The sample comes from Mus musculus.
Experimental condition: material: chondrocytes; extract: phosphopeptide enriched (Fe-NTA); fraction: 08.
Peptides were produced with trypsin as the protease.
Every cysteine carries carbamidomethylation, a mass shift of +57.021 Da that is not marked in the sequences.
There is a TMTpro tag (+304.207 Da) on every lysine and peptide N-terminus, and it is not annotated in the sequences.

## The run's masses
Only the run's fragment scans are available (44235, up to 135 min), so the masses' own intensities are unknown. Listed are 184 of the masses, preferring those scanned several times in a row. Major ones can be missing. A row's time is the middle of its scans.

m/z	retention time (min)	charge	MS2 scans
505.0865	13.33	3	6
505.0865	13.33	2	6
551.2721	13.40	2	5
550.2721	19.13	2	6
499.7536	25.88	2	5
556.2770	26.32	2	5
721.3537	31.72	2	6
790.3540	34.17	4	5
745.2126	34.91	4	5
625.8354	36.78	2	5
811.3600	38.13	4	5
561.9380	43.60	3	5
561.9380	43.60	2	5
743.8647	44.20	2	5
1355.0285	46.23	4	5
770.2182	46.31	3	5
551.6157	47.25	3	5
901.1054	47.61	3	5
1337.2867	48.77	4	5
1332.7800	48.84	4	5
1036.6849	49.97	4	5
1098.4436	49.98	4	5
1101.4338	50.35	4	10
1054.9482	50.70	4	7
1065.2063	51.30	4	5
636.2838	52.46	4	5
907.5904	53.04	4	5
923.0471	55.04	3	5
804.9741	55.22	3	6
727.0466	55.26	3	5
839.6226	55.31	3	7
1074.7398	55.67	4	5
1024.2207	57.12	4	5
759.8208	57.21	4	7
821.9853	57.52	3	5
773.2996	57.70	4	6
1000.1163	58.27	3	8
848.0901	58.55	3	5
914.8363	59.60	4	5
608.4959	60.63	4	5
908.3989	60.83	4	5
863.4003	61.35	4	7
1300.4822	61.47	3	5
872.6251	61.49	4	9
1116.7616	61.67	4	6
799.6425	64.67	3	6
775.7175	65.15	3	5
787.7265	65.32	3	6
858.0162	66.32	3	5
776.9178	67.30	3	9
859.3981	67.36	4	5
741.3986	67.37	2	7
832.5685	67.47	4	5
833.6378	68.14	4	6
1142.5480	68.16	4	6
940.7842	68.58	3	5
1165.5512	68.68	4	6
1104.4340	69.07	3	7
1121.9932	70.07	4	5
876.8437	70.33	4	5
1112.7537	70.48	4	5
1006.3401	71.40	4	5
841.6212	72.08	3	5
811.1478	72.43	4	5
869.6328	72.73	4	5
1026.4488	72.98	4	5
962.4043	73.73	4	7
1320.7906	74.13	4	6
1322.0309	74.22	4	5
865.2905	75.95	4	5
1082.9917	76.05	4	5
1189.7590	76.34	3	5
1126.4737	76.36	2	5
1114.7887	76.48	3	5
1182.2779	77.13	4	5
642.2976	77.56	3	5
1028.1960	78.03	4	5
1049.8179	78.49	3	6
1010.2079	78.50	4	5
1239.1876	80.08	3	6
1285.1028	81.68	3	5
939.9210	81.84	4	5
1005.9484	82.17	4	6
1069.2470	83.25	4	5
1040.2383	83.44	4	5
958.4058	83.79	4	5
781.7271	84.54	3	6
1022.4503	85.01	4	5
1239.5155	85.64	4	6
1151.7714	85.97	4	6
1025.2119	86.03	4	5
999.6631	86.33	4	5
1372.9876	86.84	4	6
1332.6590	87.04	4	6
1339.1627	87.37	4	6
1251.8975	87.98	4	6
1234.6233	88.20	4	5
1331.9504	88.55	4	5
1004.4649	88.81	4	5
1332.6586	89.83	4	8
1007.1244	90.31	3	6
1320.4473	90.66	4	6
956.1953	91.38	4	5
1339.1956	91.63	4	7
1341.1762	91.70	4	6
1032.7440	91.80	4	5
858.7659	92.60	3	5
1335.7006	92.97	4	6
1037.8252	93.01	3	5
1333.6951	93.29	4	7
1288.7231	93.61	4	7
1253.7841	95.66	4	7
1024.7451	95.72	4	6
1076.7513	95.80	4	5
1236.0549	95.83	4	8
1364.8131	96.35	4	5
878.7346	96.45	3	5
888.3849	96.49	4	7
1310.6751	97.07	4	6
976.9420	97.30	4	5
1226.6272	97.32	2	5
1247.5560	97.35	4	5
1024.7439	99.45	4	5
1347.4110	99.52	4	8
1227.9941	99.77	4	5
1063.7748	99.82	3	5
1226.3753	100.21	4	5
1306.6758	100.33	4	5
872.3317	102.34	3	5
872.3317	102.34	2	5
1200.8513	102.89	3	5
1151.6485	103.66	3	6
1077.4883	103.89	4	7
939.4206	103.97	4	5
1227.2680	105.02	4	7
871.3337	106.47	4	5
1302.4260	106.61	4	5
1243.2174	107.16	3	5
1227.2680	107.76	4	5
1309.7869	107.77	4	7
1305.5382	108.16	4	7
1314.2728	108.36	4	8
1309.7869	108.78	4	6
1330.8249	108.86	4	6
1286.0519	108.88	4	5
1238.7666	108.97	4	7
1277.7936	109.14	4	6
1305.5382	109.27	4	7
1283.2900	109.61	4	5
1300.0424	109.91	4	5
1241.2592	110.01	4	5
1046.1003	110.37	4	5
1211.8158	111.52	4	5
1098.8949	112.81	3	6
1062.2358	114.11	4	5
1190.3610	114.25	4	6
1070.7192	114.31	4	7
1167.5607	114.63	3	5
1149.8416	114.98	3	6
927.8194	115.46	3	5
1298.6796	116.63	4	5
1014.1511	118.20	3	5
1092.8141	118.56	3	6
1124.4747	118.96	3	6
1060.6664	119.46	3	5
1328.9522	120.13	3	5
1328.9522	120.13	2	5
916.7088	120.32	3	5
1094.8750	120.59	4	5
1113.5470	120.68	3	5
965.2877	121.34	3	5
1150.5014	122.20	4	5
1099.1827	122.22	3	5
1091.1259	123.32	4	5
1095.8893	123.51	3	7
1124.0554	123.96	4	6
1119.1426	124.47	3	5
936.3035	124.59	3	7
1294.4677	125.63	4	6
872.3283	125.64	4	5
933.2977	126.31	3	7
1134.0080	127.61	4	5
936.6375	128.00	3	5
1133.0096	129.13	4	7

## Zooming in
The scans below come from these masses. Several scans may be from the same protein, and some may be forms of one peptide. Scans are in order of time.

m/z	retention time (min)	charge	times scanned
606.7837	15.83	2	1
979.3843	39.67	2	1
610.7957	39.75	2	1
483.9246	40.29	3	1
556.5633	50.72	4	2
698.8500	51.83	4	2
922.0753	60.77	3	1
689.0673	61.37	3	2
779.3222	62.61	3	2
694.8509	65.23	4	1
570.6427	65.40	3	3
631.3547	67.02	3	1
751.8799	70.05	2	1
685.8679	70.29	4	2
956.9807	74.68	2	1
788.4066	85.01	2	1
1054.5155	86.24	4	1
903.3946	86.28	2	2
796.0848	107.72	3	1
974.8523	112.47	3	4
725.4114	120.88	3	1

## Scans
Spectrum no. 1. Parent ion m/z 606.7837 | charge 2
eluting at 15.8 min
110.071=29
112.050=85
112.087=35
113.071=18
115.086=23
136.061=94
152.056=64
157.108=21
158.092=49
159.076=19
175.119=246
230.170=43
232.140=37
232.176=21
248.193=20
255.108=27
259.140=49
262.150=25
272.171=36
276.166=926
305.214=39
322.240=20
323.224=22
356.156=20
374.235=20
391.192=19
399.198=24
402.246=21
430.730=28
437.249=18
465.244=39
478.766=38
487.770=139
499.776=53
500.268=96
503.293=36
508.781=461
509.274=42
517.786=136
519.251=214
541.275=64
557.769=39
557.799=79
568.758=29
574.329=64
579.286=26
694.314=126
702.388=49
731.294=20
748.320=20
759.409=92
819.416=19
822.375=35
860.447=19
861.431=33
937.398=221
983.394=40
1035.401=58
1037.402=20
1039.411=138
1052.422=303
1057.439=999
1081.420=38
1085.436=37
First choice: CNDQDTR
Assignment confidence: firm
Source protein: Fibronectin (Fn1, P11276)
Peak identities:
- 175.12: y1 +R
- 276.17: y2 +T
- 391.19: y3 +D
- 519.25: y4 +Q
- 748.32: y6 +ND
- 465.24: b1 +C
- 579.29: b2 +N
- 694.31: b3 +D
- 822.38: b4 +Q
- 937.40: b5 +D
- 157.11: y1-18
- 158.09: y1-17
- 259.14: y2-17
- 731.29: y6-17
- 437.25: a1
- 112.09: imm R-17
- 305.21: tag ion

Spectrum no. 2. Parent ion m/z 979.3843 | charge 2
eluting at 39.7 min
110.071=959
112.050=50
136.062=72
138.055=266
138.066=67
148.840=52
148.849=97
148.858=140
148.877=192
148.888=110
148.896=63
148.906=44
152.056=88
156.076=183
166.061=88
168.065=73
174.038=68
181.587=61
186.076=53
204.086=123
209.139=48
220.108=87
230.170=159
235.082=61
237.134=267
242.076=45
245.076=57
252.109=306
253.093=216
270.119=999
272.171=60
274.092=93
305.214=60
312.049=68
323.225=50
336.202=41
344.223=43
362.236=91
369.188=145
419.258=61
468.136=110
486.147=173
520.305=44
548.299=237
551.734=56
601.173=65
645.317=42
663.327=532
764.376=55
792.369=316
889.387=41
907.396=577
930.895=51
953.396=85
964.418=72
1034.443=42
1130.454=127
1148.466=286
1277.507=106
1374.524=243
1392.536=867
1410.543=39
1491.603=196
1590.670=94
First choice: GGEDEDGS[+79.9663]DEDVVHN
Assignment confidence: firm
Source protein: E3 SUMO-protein ligase RanBP2 (Ranbp2, Q9ERU9)
Peak identities:
- 270.12: y2 +HN
- 369.19: y3 +V
- 362.24: b1 +G
- 419.26: b2 +G
- 548.30: b3 +E
- 663.33: b4 +D
- 792.37: b5 +E
- 907.40: b6 +D
- 964.42: b7 +G
- 252.11: y2-18
- 253.09: y2-17
- 953.40: y9-98
- 645.32: b4-18
- 889.39: b6-18
- 1148.47: b9-98
- 1277.51: b10-98
- 1392.54: b11-98
- 1491.60: b12-98
- 1590.67: b13-98
- 520.31: a3
- 764.38: a5
- 209.14: internal VH-28
- 237.13: internal VH
- 245.08: internal ED
- 336.20: internal VVH
- 110.07: imm H
- 305.21: tag ion

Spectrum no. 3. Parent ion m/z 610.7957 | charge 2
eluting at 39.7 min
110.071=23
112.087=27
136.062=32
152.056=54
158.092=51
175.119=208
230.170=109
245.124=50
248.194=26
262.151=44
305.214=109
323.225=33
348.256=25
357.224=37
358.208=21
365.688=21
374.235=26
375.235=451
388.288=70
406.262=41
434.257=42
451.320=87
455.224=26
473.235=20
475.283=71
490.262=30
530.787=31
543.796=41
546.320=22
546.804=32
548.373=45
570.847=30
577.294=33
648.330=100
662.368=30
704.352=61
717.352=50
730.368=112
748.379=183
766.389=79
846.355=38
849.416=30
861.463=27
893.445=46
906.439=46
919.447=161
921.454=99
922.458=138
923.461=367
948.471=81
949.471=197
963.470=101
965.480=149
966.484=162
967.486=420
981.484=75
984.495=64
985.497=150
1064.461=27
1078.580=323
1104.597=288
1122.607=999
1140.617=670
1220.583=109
First choice: TS[+79.9663]ASDLSR
Assignment confidence: firm
Source protein: Rho GTPase-activating protein 21 (Arhgap21, Q6DFV3)
Peak identities:
- 175.12: y1 +R
- 262.15: y2 +S
- 375.24: y3 +L
- 490.26: y4 +D
- 577.29: y5 +S
- 648.33: y6 +A
- 406.26: b1 +T
- 846.36: b5
- 158.09: y1-17
- 245.12: y2-17
- 357.22: y3-18
- 358.21: y3-17
- 473.24: y4-17
- 717.35: y7-98
- 475.28: b2-98
- 546.32: b3-98
- 748.38: b5-98
- 861.46: b6-98
- 1220.58: precursor
- 112.09: imm R-17
- 305.21: tag ion

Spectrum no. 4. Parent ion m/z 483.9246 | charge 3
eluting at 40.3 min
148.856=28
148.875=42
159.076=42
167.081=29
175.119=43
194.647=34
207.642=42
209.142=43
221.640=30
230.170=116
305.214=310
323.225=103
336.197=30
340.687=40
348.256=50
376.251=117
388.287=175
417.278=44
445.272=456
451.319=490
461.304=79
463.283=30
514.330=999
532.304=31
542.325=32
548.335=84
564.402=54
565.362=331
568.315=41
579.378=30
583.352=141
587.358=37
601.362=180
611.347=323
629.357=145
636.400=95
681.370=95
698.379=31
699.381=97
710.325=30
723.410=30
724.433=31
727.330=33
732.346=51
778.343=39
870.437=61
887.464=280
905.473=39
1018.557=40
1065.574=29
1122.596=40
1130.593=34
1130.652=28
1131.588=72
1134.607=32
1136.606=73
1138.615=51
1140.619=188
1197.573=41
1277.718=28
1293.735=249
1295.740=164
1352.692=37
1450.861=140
First choice: AS[+79.9663]PSSANK
Assignment confidence: tentative
Other contenders: ASPS[+79.9663]SANK (speculative); ASPSS[+79.9663]ANK (speculative)
These differ only in where the modification sits.
Source protein: Zinc finger protein 609 (Znf609, Q8BZ47)
Peak identities, taking the likeliest candidate:
- 451.32: y1 +K
- 565.36: y2 +N
- 636.40: y3 +A
- 376.25: b1 +A
- 727.33: b4 +S[+79.9663]PS
- 548.34: y2-17
- 445.27: b2-98
- 542.33: b3-98
- 629.36: b4-98
- 348.26: a1
- 305.21: tag ion

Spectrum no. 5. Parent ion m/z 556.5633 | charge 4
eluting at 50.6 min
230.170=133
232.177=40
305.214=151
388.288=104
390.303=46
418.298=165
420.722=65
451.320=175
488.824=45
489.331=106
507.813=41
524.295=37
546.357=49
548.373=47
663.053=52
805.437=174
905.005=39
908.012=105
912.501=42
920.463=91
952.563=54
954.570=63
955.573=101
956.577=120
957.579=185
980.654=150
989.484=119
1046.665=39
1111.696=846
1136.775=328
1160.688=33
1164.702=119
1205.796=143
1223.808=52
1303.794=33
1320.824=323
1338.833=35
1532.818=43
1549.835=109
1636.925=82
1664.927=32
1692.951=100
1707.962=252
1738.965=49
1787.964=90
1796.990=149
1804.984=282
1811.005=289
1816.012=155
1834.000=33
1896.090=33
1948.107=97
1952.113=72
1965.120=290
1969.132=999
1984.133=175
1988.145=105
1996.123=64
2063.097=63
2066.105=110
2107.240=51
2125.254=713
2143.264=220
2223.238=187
First choice: LAGSGDDS[+79.9663]PKRK
Assignment confidence: firm
Source protein: Phostensin (Ppp1r18, Q8BQ30)
Peak identities:
- 451.32: y1 +K
- 1136.78: y4 +PKR
- 418.30: b1 +L
- 489.33: b2 +A
- 546.36: b3 +G
- 805.44: b6 +SGD
- 920.46: b7 +D
- 1205.80: y5-98
- 1320.82: y6-98
- 1636.93: y10-98
- 1707.96: y11-98
- 989.48: b8-98
- 390.30: a1
- 2223.24: precursor
- 305.21: tag ion

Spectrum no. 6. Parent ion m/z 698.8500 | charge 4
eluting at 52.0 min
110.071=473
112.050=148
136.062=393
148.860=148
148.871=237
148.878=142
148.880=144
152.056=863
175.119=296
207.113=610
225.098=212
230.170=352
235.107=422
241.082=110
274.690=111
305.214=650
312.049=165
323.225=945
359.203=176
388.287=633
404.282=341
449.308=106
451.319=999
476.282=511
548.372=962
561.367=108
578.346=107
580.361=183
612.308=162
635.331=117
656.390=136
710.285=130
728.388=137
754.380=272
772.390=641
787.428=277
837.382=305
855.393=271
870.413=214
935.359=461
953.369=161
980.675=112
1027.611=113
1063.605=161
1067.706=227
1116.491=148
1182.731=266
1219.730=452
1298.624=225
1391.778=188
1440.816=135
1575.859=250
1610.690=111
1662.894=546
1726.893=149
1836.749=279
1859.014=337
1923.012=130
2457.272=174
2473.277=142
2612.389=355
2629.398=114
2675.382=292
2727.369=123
First choice: HSSSS[+79.9663]PVSGTM[+15.9949]DKPVDLSTR
Assignment confidence: tentative
Other contenders: HS[+79.9663]SSSPVSGTM[+15.9949]DKPVDLSTR (speculative); HSS[+79.9663]SSPVSGTM[+15.9949]DKPVDLSTR (speculative); HSSS[+79.9663]SPVSGTM[+15.9949]DKPVDLSTR (speculative)
These differ only in where the modification sits.
Source protein: E3 SUMO-protein ligase RanBP2 (Ranbp2, Q9ERU9)
Peak identities, taking the likeliest candidate:
- 175.12: y1 +R
- 476.28: y4 +LST
- 787.43: y7 +PVD
- 1219.73: y8 +K
- 1726.89: y13
- 1923.01: y15 +PV
- 1575.86: y12-64
- 1662.89: y13-64
- 1859.01: y15-64
- 772.39: b5-98
- 110.07: imm H
- 305.21: tag ion

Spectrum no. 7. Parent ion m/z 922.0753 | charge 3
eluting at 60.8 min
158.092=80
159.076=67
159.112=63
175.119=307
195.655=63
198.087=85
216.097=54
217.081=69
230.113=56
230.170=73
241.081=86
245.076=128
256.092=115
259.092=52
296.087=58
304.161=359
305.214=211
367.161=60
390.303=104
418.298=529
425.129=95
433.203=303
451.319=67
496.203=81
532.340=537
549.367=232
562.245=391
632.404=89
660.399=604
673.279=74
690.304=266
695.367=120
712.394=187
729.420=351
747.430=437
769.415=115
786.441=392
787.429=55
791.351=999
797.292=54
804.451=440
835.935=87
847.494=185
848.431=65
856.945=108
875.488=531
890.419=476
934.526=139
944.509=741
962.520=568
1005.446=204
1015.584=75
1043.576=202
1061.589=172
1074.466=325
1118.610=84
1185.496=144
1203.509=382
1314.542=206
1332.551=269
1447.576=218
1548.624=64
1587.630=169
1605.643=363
First choice: LNQSGASVGTDEES[+79.9663]DVTQEEER
Assignment confidence: firm
Source protein: E3 SUMO-protein ligase RanBP2 (Ranbp2, Q9ERU9)
Peak identities:
- 175.12: y1 +R
- 304.16: y2 +E
- 433.20: y3 +E
- 562.25: y4 +E
- 690.30: y5 +Q
- 791.35: y6 +T
- 890.42: y7 +V
- 1005.45: y8 +D
- 418.30: b1 +L
- 532.34: b2 +N
- 660.40: b3 +Q
- 747.43: b4 +S
- 804.45: b5 +G
- 875.49: b6 +A
- 962.52: b7 +S
- 1061.59: b8 +V
- 1118.61: b9 +G
- 158.09: y1-17
- 673.28: y5-17
- 1074.47: y9-98
- 1203.51: y10-98
- 1332.55: y11-98
- 1447.58: y12-98
- 1548.62: y13-98
- 1605.64: y14-98
- 729.42: b4-18
- 786.44: b5-18
- 787.43: b5-17
- 944.51: b7-18
- 1043.58: b8-18
- 390.30: a1
- 632.40: a3
- 847.49: a6
- 934.53: a7
- 159.08: internal AS
- 198.09: internal QS-18
- 216.10: internal QS
- 217.08: internal TD
- 230.11: internal TQ
- 241.08: internal EE-18
- 245.08: internal DE
- 259.09: internal EE
- 305.21: tag ion

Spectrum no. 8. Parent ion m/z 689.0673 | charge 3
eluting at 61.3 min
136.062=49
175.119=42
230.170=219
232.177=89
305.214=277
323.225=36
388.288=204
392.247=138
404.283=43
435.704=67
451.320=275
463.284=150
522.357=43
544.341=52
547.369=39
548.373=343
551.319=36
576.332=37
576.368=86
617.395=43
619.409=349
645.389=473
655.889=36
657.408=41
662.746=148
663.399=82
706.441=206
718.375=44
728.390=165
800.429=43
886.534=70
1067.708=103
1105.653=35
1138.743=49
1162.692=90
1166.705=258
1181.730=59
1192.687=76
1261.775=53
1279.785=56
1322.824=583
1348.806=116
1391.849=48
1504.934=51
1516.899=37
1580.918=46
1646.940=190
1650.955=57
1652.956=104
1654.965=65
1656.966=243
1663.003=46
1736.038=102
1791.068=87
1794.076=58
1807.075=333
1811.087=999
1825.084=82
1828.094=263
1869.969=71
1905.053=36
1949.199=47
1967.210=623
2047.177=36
First choice: SALS[+79.9663]PSKSPAK
Assignment confidence: fair
Other contenders: SALSPS[+79.9663]KSPAK (speculative)
These differ only in where the modification sits.
Source protein: E3 SUMO-protein ligase RanBP2 (Ranbp2, Q9ERU9)
Peak identities, taking the likeliest candidate:
- 451.32: y1 +K
- 522.36: y2 +A
- 619.41: y3 +P
- 706.44: y4 +S
- 1138.74: y5 +K
- 1322.82: y7 +PS
- 392.25: b1 +S
- 463.28: b2 +A
- 576.37: b3 +L
- 1391.85: y8-98
- 1504.93: y9-98
- 645.39: b4-98
- 1261.78: b7-98
- 1348.81: b8-98
- 1516.90: b10-98
- 548.37: a3
- 617.40: internal PSK
- 305.21: tag ion

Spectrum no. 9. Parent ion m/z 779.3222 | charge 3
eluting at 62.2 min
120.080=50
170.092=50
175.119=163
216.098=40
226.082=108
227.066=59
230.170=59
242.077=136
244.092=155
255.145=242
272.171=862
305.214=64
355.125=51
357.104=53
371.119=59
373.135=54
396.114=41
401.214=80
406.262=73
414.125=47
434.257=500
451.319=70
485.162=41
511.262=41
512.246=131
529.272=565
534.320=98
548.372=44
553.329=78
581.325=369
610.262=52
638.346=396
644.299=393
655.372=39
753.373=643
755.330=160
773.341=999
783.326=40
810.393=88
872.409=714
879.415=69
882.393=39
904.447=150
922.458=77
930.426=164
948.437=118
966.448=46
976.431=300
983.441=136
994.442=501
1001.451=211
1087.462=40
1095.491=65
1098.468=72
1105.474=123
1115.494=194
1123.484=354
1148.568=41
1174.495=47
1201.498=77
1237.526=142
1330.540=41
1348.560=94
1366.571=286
First choice: EFGDGS[+79.9663]DENEVEDQEPR
Assignment confidence: firm
Source protein: DnaJ homolog subfamily C member 21 (Dnajc21, E9Q8D0)
Peak identities:
- 175.12: y1 +R
- 272.17: y2 +P
- 401.21: y3 +E
- 529.27: y4 +Q
- 644.30: y5 +D
- 773.34: y6 +E
- 872.41: y7 +V
- 1001.45: y8 +E
- 1115.49: y9 +N
- 434.26: b1 +E
- 581.33: b2 +F
- 638.35: b3 +G
- 753.37: b4 +D
- 810.39: b5 +G
- 255.15: y2-17
- 511.26: y4-18
- 512.25: y4-17
- 755.33: y6-18
- 983.44: y8-18
- 1098.47: y9-17
- 879.42: b6-98
- 994.44: b7-98
- 1123.48: b8-98
- 1237.53: b9-98
- 1366.57: b10-98
- 406.26: a1
- 553.33: a2
- 216.10: internal EN-28
- 226.08: internal EN-18
- 244.09: internal EN
- 355.13: internal ENE-18
- 373.14: internal ENE
- 120.08: imm F
- 305.21: tag ion

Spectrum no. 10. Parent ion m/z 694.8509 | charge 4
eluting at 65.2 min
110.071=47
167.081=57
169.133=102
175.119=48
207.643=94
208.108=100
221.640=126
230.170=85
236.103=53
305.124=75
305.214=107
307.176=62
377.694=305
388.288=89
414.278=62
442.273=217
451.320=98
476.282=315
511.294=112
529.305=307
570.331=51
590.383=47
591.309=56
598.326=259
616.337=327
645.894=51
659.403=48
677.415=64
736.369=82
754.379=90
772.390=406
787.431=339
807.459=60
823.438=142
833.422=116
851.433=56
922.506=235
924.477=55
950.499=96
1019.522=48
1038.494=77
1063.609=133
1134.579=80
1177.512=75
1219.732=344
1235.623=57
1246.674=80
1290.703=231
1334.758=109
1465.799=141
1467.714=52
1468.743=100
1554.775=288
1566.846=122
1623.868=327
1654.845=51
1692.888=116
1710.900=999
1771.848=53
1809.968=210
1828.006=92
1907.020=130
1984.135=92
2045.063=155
First choice: HSSSS[+79.9663]PVSGTMDKPVDLSTR
Assignment confidence: fair
Other contenders: HSSS[+79.9663]SPVSGTMDKPVDLSTR (speculative)
These differ only in where the modification sits.
Source protein: E3 SUMO-protein ligase RanBP2 (Ranbp2, Q9ERU9)
Peak identities, taking the likeliest candidate:
- 175.12: y1 +R
- 476.28: y4 +LST
- 591.31: y5 +D
- 787.43: y7 +PV
- 1219.73: y8 +K
- 1334.76: y9 +D
- 1465.80: y10 +M
- 1566.85: y11 +T
- 1623.87: y12 +G
- 1710.90: y13 +S
- 1809.97: y14 +V
- 1907.02: y15 +P
- 442.27: b1 +H
- 221.64: b1^2
- 529.31: b2 +S
- 616.34: b3 +S
- 1692.89: y13-18
- 511.29: b2-18
- 598.33: b3-18
- 772.39: b5-98
- 414.28: a1
- 110.07: imm H
- 305.21: tag ion

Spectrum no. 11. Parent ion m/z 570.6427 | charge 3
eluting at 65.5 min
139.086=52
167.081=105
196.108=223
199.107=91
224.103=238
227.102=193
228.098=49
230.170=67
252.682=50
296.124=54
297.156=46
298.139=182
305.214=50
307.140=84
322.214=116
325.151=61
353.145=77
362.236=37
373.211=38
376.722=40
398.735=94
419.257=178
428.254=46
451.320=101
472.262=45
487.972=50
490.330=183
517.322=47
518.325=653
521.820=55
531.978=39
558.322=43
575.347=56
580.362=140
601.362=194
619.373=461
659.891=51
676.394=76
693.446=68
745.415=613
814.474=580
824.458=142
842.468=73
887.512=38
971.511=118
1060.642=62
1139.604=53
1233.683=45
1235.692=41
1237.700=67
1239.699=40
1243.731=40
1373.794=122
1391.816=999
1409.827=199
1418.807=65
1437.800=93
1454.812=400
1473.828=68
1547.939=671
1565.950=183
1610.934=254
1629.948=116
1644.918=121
First choice: RLS[+79.9663]M[+15.9949]EIEK
Assignment confidence: good
Source protein: Merlin (Nf2, P46662)
Peak identities:
- 451.32: y1 +K
- 580.36: y2 +E
- 693.45: y3 +I
- 322.21: b3-98^2
- 305.21: tag ion

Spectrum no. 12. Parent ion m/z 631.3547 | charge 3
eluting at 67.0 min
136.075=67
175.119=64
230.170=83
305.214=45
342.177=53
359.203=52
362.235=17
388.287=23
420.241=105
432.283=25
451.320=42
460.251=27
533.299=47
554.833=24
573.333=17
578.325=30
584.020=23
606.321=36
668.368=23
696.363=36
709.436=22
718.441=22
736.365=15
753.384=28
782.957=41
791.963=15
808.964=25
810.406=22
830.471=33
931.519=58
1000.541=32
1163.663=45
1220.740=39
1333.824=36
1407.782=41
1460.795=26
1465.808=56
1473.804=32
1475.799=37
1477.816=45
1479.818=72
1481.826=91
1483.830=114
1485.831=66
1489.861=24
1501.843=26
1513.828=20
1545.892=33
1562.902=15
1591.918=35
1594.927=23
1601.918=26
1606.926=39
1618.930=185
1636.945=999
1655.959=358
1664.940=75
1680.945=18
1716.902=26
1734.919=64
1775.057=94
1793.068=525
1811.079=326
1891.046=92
First choice: GKS[+79.9663]TGSLLTPSR
Assignment confidence: good
Source protein: Rho GTPase-activating protein 21 (Arhgap21, Q6DFV3)
Peak identities:
- 175.12: y1 +R
- 359.20: y3 +PS
- 460.25: y4 +T
- 573.33: y5 +L
- 830.47: y8 +GSL
- 931.52: y9 +T
- 362.24: b1 +G
- 342.18: y3-17
- 1000.54: y10-98
- 432.28: b3-98^2
- 554.83: b6-98^2
- 718.44: b9-98^2
- 305.21: tag ion

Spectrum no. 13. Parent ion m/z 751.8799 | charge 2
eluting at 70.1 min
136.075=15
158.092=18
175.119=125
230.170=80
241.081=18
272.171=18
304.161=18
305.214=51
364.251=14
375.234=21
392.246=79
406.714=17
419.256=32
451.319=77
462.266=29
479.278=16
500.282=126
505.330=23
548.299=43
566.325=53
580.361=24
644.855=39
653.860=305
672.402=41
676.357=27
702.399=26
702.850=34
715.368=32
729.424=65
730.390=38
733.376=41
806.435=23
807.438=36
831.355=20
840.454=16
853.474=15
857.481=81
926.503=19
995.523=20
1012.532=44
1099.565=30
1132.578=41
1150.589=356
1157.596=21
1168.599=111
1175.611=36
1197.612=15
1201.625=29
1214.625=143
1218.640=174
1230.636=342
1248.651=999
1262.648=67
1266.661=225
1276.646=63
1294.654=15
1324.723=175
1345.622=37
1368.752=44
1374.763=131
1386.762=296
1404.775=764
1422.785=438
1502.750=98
First choice: SSS[+79.9663]QGPLSSIR
Assignment confidence: good
Source protein: SH3 domain-containing protein 19 (Sh3d19, A0A571BEF4)
Peak identities:
- 175.12: y1 +R
- 375.23: y3 +SI
- 462.27: y4 +S
- 672.40: y6 +PL
- 729.42: y7 +G
- 857.48: y8 +Q
- 392.25: b1 +S
- 479.28: b2 +S
- 831.36: b5 +S[+79.9663]QG
- 158.09: y1-17
- 840.45: y8-17
- 926.50: y9-98
- 548.30: b3-98
- 676.36: b4-98
- 733.38: b5-98
- 364.25: a1
- 1502.75: precursor
- 305.21: tag ion

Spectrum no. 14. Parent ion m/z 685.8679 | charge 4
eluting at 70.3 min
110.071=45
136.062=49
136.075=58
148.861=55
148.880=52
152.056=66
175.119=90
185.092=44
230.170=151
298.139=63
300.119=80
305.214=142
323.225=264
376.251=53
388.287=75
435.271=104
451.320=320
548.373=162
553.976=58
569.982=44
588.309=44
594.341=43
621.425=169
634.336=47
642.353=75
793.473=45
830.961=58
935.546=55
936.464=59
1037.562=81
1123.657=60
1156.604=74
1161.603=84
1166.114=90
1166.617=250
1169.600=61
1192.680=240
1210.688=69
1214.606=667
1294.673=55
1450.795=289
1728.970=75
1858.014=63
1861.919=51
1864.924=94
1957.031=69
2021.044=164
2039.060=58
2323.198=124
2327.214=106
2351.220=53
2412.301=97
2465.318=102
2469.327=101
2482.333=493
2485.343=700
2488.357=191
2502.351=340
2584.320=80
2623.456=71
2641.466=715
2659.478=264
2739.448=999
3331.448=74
First choice: AEEGKS[+79.9663]PFRDAAGDGIK
Assignment confidence: good
Source protein: Zinc finger protein 609 (Znf609, Q8BZ47)
Peak identities:
- 451.32: y1 +K
- 621.43: y3 +GI
- 793.47: y5 +GD
- 935.55: y7 +AA
- 1450.80: y11
- 376.25: b1 +A
- 634.34: b3 +EE
- 1123.66: b5 +GK
- 1192.68: b6-98
- 305.21: tag ion

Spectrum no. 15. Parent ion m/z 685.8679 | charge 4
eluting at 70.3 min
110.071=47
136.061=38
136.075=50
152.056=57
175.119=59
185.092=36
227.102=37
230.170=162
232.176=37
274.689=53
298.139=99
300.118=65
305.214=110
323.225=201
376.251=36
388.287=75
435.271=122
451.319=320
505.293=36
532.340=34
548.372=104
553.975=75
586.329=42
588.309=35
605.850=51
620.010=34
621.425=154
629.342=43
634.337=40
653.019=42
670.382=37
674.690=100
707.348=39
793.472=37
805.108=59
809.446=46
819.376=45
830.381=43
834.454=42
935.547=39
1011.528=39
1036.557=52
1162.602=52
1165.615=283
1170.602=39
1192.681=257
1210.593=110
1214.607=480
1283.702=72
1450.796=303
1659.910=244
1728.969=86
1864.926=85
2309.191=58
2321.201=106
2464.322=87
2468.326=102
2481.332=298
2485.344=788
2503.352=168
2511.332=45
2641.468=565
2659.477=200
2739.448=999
Same precursor as scan 14 and at about the same time. Recurring here: that scan's b1, b3, y1, y3, y5, y7 and y11.
First choice: AEEGKS[+79.9663]PFRDAAGDGIK
Assignment confidence: firm
Source protein: Zinc finger protein 609 (Znf609, Q8BZ47)
Peak identities:
- 451.32: y1 +K
- 621.43: y3 +GI
- 793.47: y5 +GD
- 935.55: y7 +AA
- 1450.80: y11
- 376.25: b1 +A
- 505.29: b2 +E
- 634.34: b3 +E
- 707.35: b14^3
- 1192.68: b6-98
- 1011.53: b14-98^2
- 305.21: tag ion

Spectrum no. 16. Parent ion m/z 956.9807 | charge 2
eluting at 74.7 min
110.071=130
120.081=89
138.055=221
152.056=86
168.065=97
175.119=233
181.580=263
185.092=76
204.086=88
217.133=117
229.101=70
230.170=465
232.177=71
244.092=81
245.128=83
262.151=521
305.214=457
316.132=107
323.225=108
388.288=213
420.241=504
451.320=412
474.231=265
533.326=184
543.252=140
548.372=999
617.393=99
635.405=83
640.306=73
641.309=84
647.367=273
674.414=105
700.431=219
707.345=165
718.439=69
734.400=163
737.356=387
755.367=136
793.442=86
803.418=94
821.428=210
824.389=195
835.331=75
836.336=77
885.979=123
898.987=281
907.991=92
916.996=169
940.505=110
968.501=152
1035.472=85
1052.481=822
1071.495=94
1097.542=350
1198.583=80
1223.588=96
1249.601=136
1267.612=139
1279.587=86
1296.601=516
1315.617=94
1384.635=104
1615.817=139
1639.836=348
First choice: DLNSSFETS[+79.9663]PK
Assignment confidence: good
Other contenders: DLNSSFET[+79.9663]SPK (speculative)
These differ only in where the modification sits.
Source protein: Serine/threonine-protein kinase VRK3 (Vrk3, Q8K3G5)
Peak identities, taking the likeliest candidate:
- 451.32: y1 +K
- 548.37: y2 +P
- 420.24: b1 +D
- 533.33: b2 +L
- 647.37: b3 +N
- 734.40: b4 +S
- 821.43: b5 +S
- 968.50: b6 +F
- 1097.54: b7 +E
- 1198.58: b8 +T
- 617.39: y3-98
- 718.44: y4-98
- 803.42: b5-18
- 1267.61: b9-98
- 793.44: a5
- 940.51: a6
- 907.99: precursor-98^2
- 120.08: imm F
- 305.21: tag ion

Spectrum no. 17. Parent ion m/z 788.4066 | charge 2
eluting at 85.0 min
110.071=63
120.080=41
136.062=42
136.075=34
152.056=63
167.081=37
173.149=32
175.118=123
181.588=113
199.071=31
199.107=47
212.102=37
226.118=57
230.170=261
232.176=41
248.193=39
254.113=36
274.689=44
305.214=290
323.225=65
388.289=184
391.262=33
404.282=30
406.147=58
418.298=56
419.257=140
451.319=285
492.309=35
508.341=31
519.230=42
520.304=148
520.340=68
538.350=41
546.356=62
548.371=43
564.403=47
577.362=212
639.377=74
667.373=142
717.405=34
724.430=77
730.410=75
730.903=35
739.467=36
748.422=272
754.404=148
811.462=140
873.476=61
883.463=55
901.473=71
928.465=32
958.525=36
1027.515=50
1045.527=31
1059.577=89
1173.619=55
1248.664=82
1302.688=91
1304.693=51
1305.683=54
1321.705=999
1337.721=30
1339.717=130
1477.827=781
First choice: NTFSFGS[+79.9663]K
Assignment confidence: firm
Source protein: E3 SUMO-protein ligase RanBP2 (Ranbp2, Q9ERU9)
Peak identities:
- 451.32: y1 +K
- 419.26: b1 +N
- 520.30: b2 +T
- 667.37: b3 +F
- 754.40: b4 +S
- 901.47: b5 +F
- 520.34: y2-98
- 577.36: y3-98
- 724.43: y4-98
- 811.46: y5-98
- 958.53: y6-98
- 1059.58: y7-98
- 883.46: b5-18
- 1027.52: b7-98
- 391.26: a1
- 492.31: a2
- 639.38: a3
- 873.48: a5
- 120.08: imm F
- 305.21: tag ion

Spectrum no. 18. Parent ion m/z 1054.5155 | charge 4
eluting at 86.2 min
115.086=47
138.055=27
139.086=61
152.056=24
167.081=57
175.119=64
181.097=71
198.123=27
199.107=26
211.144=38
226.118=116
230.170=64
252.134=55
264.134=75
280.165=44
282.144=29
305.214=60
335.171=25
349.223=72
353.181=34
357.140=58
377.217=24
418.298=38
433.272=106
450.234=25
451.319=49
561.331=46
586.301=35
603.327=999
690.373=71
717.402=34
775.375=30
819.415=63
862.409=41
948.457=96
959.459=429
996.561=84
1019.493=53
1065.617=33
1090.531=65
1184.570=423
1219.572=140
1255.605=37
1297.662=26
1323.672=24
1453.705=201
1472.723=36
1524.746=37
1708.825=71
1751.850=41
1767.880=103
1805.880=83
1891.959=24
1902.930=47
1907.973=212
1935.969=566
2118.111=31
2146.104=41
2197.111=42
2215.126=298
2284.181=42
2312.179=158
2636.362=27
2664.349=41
First choice: QQEEEAAEPRPPTPAPLS[+79.9663]PPPSAPTAPQPSGDPLMSR
Assignment confidence: firm
Source protein: Phostensin (Ppp1r18, Q8BQ30)
Peak identities:
- 175.12: y1 +R
- 603.33: y5
- 775.38: y7 +GD
- 862.41: y8 +S
- 959.46: y9 +P
- 1184.57: y11 +PQ
- 1255.61: y12 +A
- 1453.71: y14 +PT
- 1524.75: y15 +A
- 1708.83: y17 +PS
- 1805.88: y18 +P
- 1902.93: y19 +P
- 433.27: b1 +Q
- 561.33: b2 +Q
- 690.37: b3 +E
- 819.42: b4 +E
- 948.46: b5 +E
- 1019.49: b6 +A
- 1090.53: b7 +A
- 1219.57: b8 +E
- 1472.72: b10 +PR
- 1767.88: b13 +PPT
- 1935.97: b15 +PA
- 2146.10: b17 +PL
- 586.30: y5-17
- 2215.13: b18-98
- 2312.18: b19-98
- 2664.35: b23-98
- 1907.97: a15
- 2118.11: a17
- 181.10: internal PT-18
- 198.12: internal PQ-28
- 199.11: internal PT
- 211.14: internal PL
- 226.12: internal PQ
- 264.13: internal PPS-18
- 282.14: internal PPS
- 353.18: internal PPSA
- 357.14: internal PSGD
- 450.23: internal PPPSA
- 305.21: tag ion

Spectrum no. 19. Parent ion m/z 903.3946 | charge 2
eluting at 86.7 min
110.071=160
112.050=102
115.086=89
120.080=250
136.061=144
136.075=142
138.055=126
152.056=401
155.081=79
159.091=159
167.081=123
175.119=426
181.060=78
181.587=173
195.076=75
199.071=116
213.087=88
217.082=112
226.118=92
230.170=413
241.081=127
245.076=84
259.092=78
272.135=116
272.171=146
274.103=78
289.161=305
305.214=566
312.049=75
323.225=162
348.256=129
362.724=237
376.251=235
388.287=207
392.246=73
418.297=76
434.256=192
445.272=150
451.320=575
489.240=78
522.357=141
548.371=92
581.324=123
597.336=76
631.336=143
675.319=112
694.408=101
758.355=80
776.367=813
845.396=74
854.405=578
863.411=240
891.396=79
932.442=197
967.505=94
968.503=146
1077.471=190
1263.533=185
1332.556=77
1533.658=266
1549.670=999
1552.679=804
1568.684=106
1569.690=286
First choice: AS[+79.9663]GEWDTWAENR
Assignment confidence: firm
Source protein: SH3 domain-containing protein 19 (Sh3d19, A0A571BEF4)
Peak identities:
- 175.12: y1 +R
- 289.16: y2 +N
- 489.24: y4 +AE
- 675.32: y5 +W
- 776.37: y6 +T
- 891.40: y7 +D
- 1077.47: y8 +W
- 1263.53: y10 +GE
- 376.25: b1 +A
- 272.14: y2-17
- 758.36: y6-18
- 1332.56: y11-98
- 445.27: b2-98
- 631.34: b4-98
- 932.44: b6-98
- 348.26: a1
- 854.41: precursor-98^2
- 159.09: imm W
- 305.21: tag ion

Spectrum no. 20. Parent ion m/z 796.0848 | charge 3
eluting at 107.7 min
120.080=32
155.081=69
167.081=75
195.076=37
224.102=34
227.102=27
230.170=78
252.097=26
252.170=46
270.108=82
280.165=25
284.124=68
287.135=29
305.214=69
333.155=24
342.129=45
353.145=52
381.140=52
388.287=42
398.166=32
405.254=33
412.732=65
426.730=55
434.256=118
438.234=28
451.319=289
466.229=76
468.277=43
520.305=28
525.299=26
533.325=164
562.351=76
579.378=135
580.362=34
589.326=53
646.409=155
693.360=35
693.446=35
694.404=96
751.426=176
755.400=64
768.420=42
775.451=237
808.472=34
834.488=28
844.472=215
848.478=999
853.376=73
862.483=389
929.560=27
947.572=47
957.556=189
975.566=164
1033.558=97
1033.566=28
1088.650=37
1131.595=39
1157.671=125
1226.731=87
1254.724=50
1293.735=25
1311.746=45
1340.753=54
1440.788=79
First choice: EVLESILS[+79.9663]PGEPGDQK
Assignment confidence: firm
Source protein: Phostensin (Ppp1r18, Q8BQ30)
Peak identities:
- 451.32: y1 +K
- 579.38: y2 +Q
- 694.40: y3 +D
- 751.43: y4 +G
- 848.48: y5 +P
- 1131.60: y8 +PGE
- 434.26: b1 +E
- 533.33: b2 +V
- 646.41: b3 +L
- 775.45: b4 +E
- 862.48: b5 +S
- 975.57: b6 +I
- 1088.65: b7 +L
- 562.35: y2-17
- 844.47: b5-18
- 957.56: b6-18
- 1157.67: b8-98
- 1254.72: b9-98
- 1311.75: b10-98
- 1440.79: b11-98
- 834.49: a5
- 947.57: a6
- 155.08: internal PG
- 227.10: internal EP
- 270.11: internal PGD
- 284.12: internal PGE
- 398.17: internal PGDQ
- 305.21: tag ion

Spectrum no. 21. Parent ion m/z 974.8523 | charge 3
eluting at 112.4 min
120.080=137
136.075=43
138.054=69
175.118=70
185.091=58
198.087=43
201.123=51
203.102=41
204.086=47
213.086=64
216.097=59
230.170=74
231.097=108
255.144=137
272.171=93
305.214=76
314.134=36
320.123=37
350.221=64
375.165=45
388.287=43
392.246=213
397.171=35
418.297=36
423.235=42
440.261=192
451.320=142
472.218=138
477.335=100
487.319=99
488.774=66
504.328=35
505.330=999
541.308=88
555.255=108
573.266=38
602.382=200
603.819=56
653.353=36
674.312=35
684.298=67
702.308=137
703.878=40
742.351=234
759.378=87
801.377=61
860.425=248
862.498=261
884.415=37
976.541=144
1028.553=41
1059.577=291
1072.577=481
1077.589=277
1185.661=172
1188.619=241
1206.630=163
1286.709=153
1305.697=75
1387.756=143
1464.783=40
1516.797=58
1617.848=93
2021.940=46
First choice: SIPPYNTEVTETTIVITW[+31.9898]TPAPR
Assignment confidence: good
Source protein: Fibronectin (Fn1, P11276)
Peak identities:
- 175.12: y1 +R
- 272.17: y2 +P
- 440.26: y4 +PA
- 541.31: y5 +T
- 759.38: y6 +W[+31.9898]
- 860.43: y7 +T
- 1072.58: y9 +VI
- 1185.66: y10 +I
- 1286.71: y11 +T
- 1387.76: y12 +T
- 1516.80: y13 +E
- 1617.85: y14 +T
- 392.25: b1 +S
- 505.33: b2 +I
- 602.38: b3 +P
- 862.50: b5 +PY
- 976.54: b6 +N
- 1077.59: b7 +T
- 1206.63: b8 +E
- 1305.70: b9 +V
- 255.14: y2-17
- 423.24: y4-17
- 742.35: y6-17
- 487.32: b2-18
- 1059.58: b7-18
- 1188.62: b8-18
- 477.34: a2
- 185.09: internal TT-18
- 198.09: internal NT-18
- 201.12: internal VT
- 203.10: internal TT
- 213.09: internal TE-18
- 216.10: internal NT
- 231.10: internal TE
- 320.12: internal TW[+31.9898]
- 375.17: internal PYN
- 472.22: internal PPYN
- 573.27: internal PPYNT
- 702.31: internal PPYNTE
- 136.08: imm Y
- 305.21: tag ion

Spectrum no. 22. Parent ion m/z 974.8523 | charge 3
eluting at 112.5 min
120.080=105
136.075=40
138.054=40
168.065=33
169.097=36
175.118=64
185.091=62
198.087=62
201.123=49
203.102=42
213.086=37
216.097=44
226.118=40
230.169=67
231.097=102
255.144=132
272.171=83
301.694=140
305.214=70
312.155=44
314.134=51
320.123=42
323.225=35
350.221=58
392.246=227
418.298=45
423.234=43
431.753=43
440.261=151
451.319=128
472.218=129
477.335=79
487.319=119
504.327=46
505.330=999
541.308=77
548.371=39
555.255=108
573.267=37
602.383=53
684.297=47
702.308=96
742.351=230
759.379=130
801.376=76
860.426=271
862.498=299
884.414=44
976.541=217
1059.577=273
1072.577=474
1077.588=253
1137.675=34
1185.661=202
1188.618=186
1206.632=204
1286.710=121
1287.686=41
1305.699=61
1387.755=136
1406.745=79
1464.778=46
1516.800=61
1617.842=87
The same precursor as scan 21 and at about the same time. Shared peaks include scan 21's y6, y7, y9, y10, y11, y12, y13 and y14.
First choice: SIPPYNTEVTETTIVITW[+31.9898]TPAPR
Assignment confidence: good
Source protein: Fibronectin (Fn1, P11276)
Peak identities:
- 175.12: y1 +R
- 272.17: y2 +P
- 440.26: y4 +PA
- 541.31: y5 +T
- 759.38: y6 +W[+31.9898]
- 860.43: y7 +T
- 1072.58: y9 +VI
- 1185.66: y10 +I
- 1286.71: y11 +T
- 1387.76: y12 +T
- 1516.80: y13 +E
- 1617.84: y14 +T
- 392.25: b1 +S
- 505.33: b2 +I
- 602.38: b3 +P
- 862.50: b5 +PY
- 976.54: b6 +N
- 1077.59: b7 +T
- 1206.63: b8 +E
- 1305.70: b9 +V
- 1406.75: b10 +T
- 255.14: y2-17
- 423.23: y4-17
- 742.35: y6-17
- 487.32: b2-18
- 1059.58: b7-18
- 1188.62: b8-18
- 1287.69: b9-18
- 477.34: a2
- 169.10: internal PA
- 185.09: internal TT-18
- 198.09: internal NT-18
- 201.12: internal VT
- 203.10: internal TT
- 213.09: internal TE-18
- 216.10: internal NT
- 231.10: internal TE
- 320.12: internal TW[+31.9898]
- 472.22: internal PPYN
- 573.27: internal PPYNT
- 702.31: internal PPYNTE
- 136.08: imm Y
- 305.21: tag ion

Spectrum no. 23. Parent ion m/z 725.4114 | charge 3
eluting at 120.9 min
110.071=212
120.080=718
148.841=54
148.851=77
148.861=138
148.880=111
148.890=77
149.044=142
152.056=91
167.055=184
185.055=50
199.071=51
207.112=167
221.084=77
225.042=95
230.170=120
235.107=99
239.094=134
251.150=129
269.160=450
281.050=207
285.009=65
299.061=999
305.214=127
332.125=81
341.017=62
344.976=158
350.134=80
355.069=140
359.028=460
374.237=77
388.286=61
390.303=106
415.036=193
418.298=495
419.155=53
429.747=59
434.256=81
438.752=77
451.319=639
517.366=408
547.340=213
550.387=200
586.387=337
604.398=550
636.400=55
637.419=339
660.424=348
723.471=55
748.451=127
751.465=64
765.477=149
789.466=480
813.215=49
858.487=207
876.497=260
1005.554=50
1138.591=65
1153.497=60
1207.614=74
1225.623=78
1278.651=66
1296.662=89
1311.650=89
First choice: ELLESFDSALQSVK
Assignment confidence: firm
Source protein: E3 SUMO-protein ligase RanBP2 (Ranbp2, Q9ERU9)
Peak identities:
- 451.32: y1 +K
- 550.39: y2 +V
- 637.42: y3 +S
- 765.48: y4 +Q
- 434.26: b1 +E
- 547.34: b2 +L
- 660.42: b3 +L
- 789.47: b4 +E
- 876.50: b5 +S
- 1138.59: b7 +FD
- 1225.62: b8 +S
- 1296.66: b9 +A
- 748.45: y4-17
- 374.24: y4-18^2
- 858.49: b5-18
- 1005.55: b6-18
- 1207.61: b8-18
- 1278.65: b9-18
- 332.13: internal SFD-18
- 350.13: internal SFD
- 120.08: imm F
- 305.21: tag ion

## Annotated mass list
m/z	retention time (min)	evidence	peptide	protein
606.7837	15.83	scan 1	CNDQDTR	Fn1
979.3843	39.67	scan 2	GGEDEDGS[+79.9663]DEDVVHN	Ranbp2
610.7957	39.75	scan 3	TS[+79.9663]ASDLSR	Arhgap21
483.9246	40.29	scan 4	AS[+79.9663]PSSANK (site uncertain)	Znf609
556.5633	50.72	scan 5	LAGSGDDS[+79.9663]PKRK	Ppp1r18
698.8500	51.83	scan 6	HSSSS[+79.9663]PVSGTM[+15.9949]DKPVDLSTR (site uncertain)	Ranbp2
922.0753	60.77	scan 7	LNQSGASVGTDEES[+79.9663]DVTQEEER	Ranbp2
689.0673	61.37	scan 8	SALS[+79.9663]PSKSPAK (site uncertain)	Ranbp2
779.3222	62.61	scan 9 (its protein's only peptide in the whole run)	EFGDGS[+79.9663]DENEVEDQEPR	Dnajc21 (rests on one peptide)
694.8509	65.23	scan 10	HSSSS[+79.9663]PVSGTMDKPVDLSTR (site uncertain)	Ranbp2
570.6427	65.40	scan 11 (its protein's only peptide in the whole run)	RLS[+79.9663]M[+15.9949]EIEK	Nf2 (rests on one peptide)
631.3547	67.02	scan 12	GKS[+79.9663]TGSLLTPSR	Arhgap21
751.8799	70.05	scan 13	SSS[+79.9663]QGPLSSIR	Sh3d19
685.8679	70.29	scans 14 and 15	AEEGKS[+79.9663]PFRDAAGDGIK	Znf609
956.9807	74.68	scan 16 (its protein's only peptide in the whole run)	DLNSSFETS[+79.9663]PK (site uncertain)	Vrk3 (rests on one peptide)
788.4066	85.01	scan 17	NTFSFGS[+79.9663]K	Ranbp2
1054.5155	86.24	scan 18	QQEEEAAEPRPPTPAPLS[+79.9663]PPPSAPTAPQPSGDPLMSR	Ppp1r18
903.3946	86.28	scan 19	AS[+79.9663]GEWDTWAENR	Sh3d19
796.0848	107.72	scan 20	EVLESILS[+79.9663]PGEPGDQK	Ppp1r18
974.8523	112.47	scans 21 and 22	SIPPYNTEVTETTIVITW[+31.9898]TPAPR	Fn1
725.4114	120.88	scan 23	ELLESFDSALQSVK	Ranbp2

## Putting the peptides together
- Scans 1, 21 and 22: 2 peptides of Fibronectin (Fn1, P11276). These scans cover residues 232-238 and 1089-1111 of its 2477 residues.
- Scans 2, 6, 7, 8, 10, 17 and 23: 6 peptides of E3 SUMO-protein ligase RanBP2 (Ranbp2, Q9ERU9). These scans cover residues 257-270, 1095-1102, 2110-2142, 2637-2656 and 2722-2736 of its 3053 residues.
- Scans 3 and 12: 2 peptides of Rho GTPase-activating protein 21 (Arhgap21, Q6DFV3). These scans cover residues 1727-1738 and 1847-1854 of its 1945 residues.
- Scans 4, 14 and 15: 2 peptides of Zinc finger protein 609 (Znf609, Q8BZ47). These scans cover residues 432-439 and 752-768 of its 1413 residues.
- Scans 5, 18 and 20: 3 peptides of Phostensin (Ppp1r18, Q8BQ30). These scans cover residues 205-232 and 395-431 of its 594 residues.
- Scans 13 and 19: 2 peptides of SH3 domain-containing protein 19 (Sh3d19, A0A571BEF4). These scans cover residues 49-59 and 340-351 of its 1065 residues.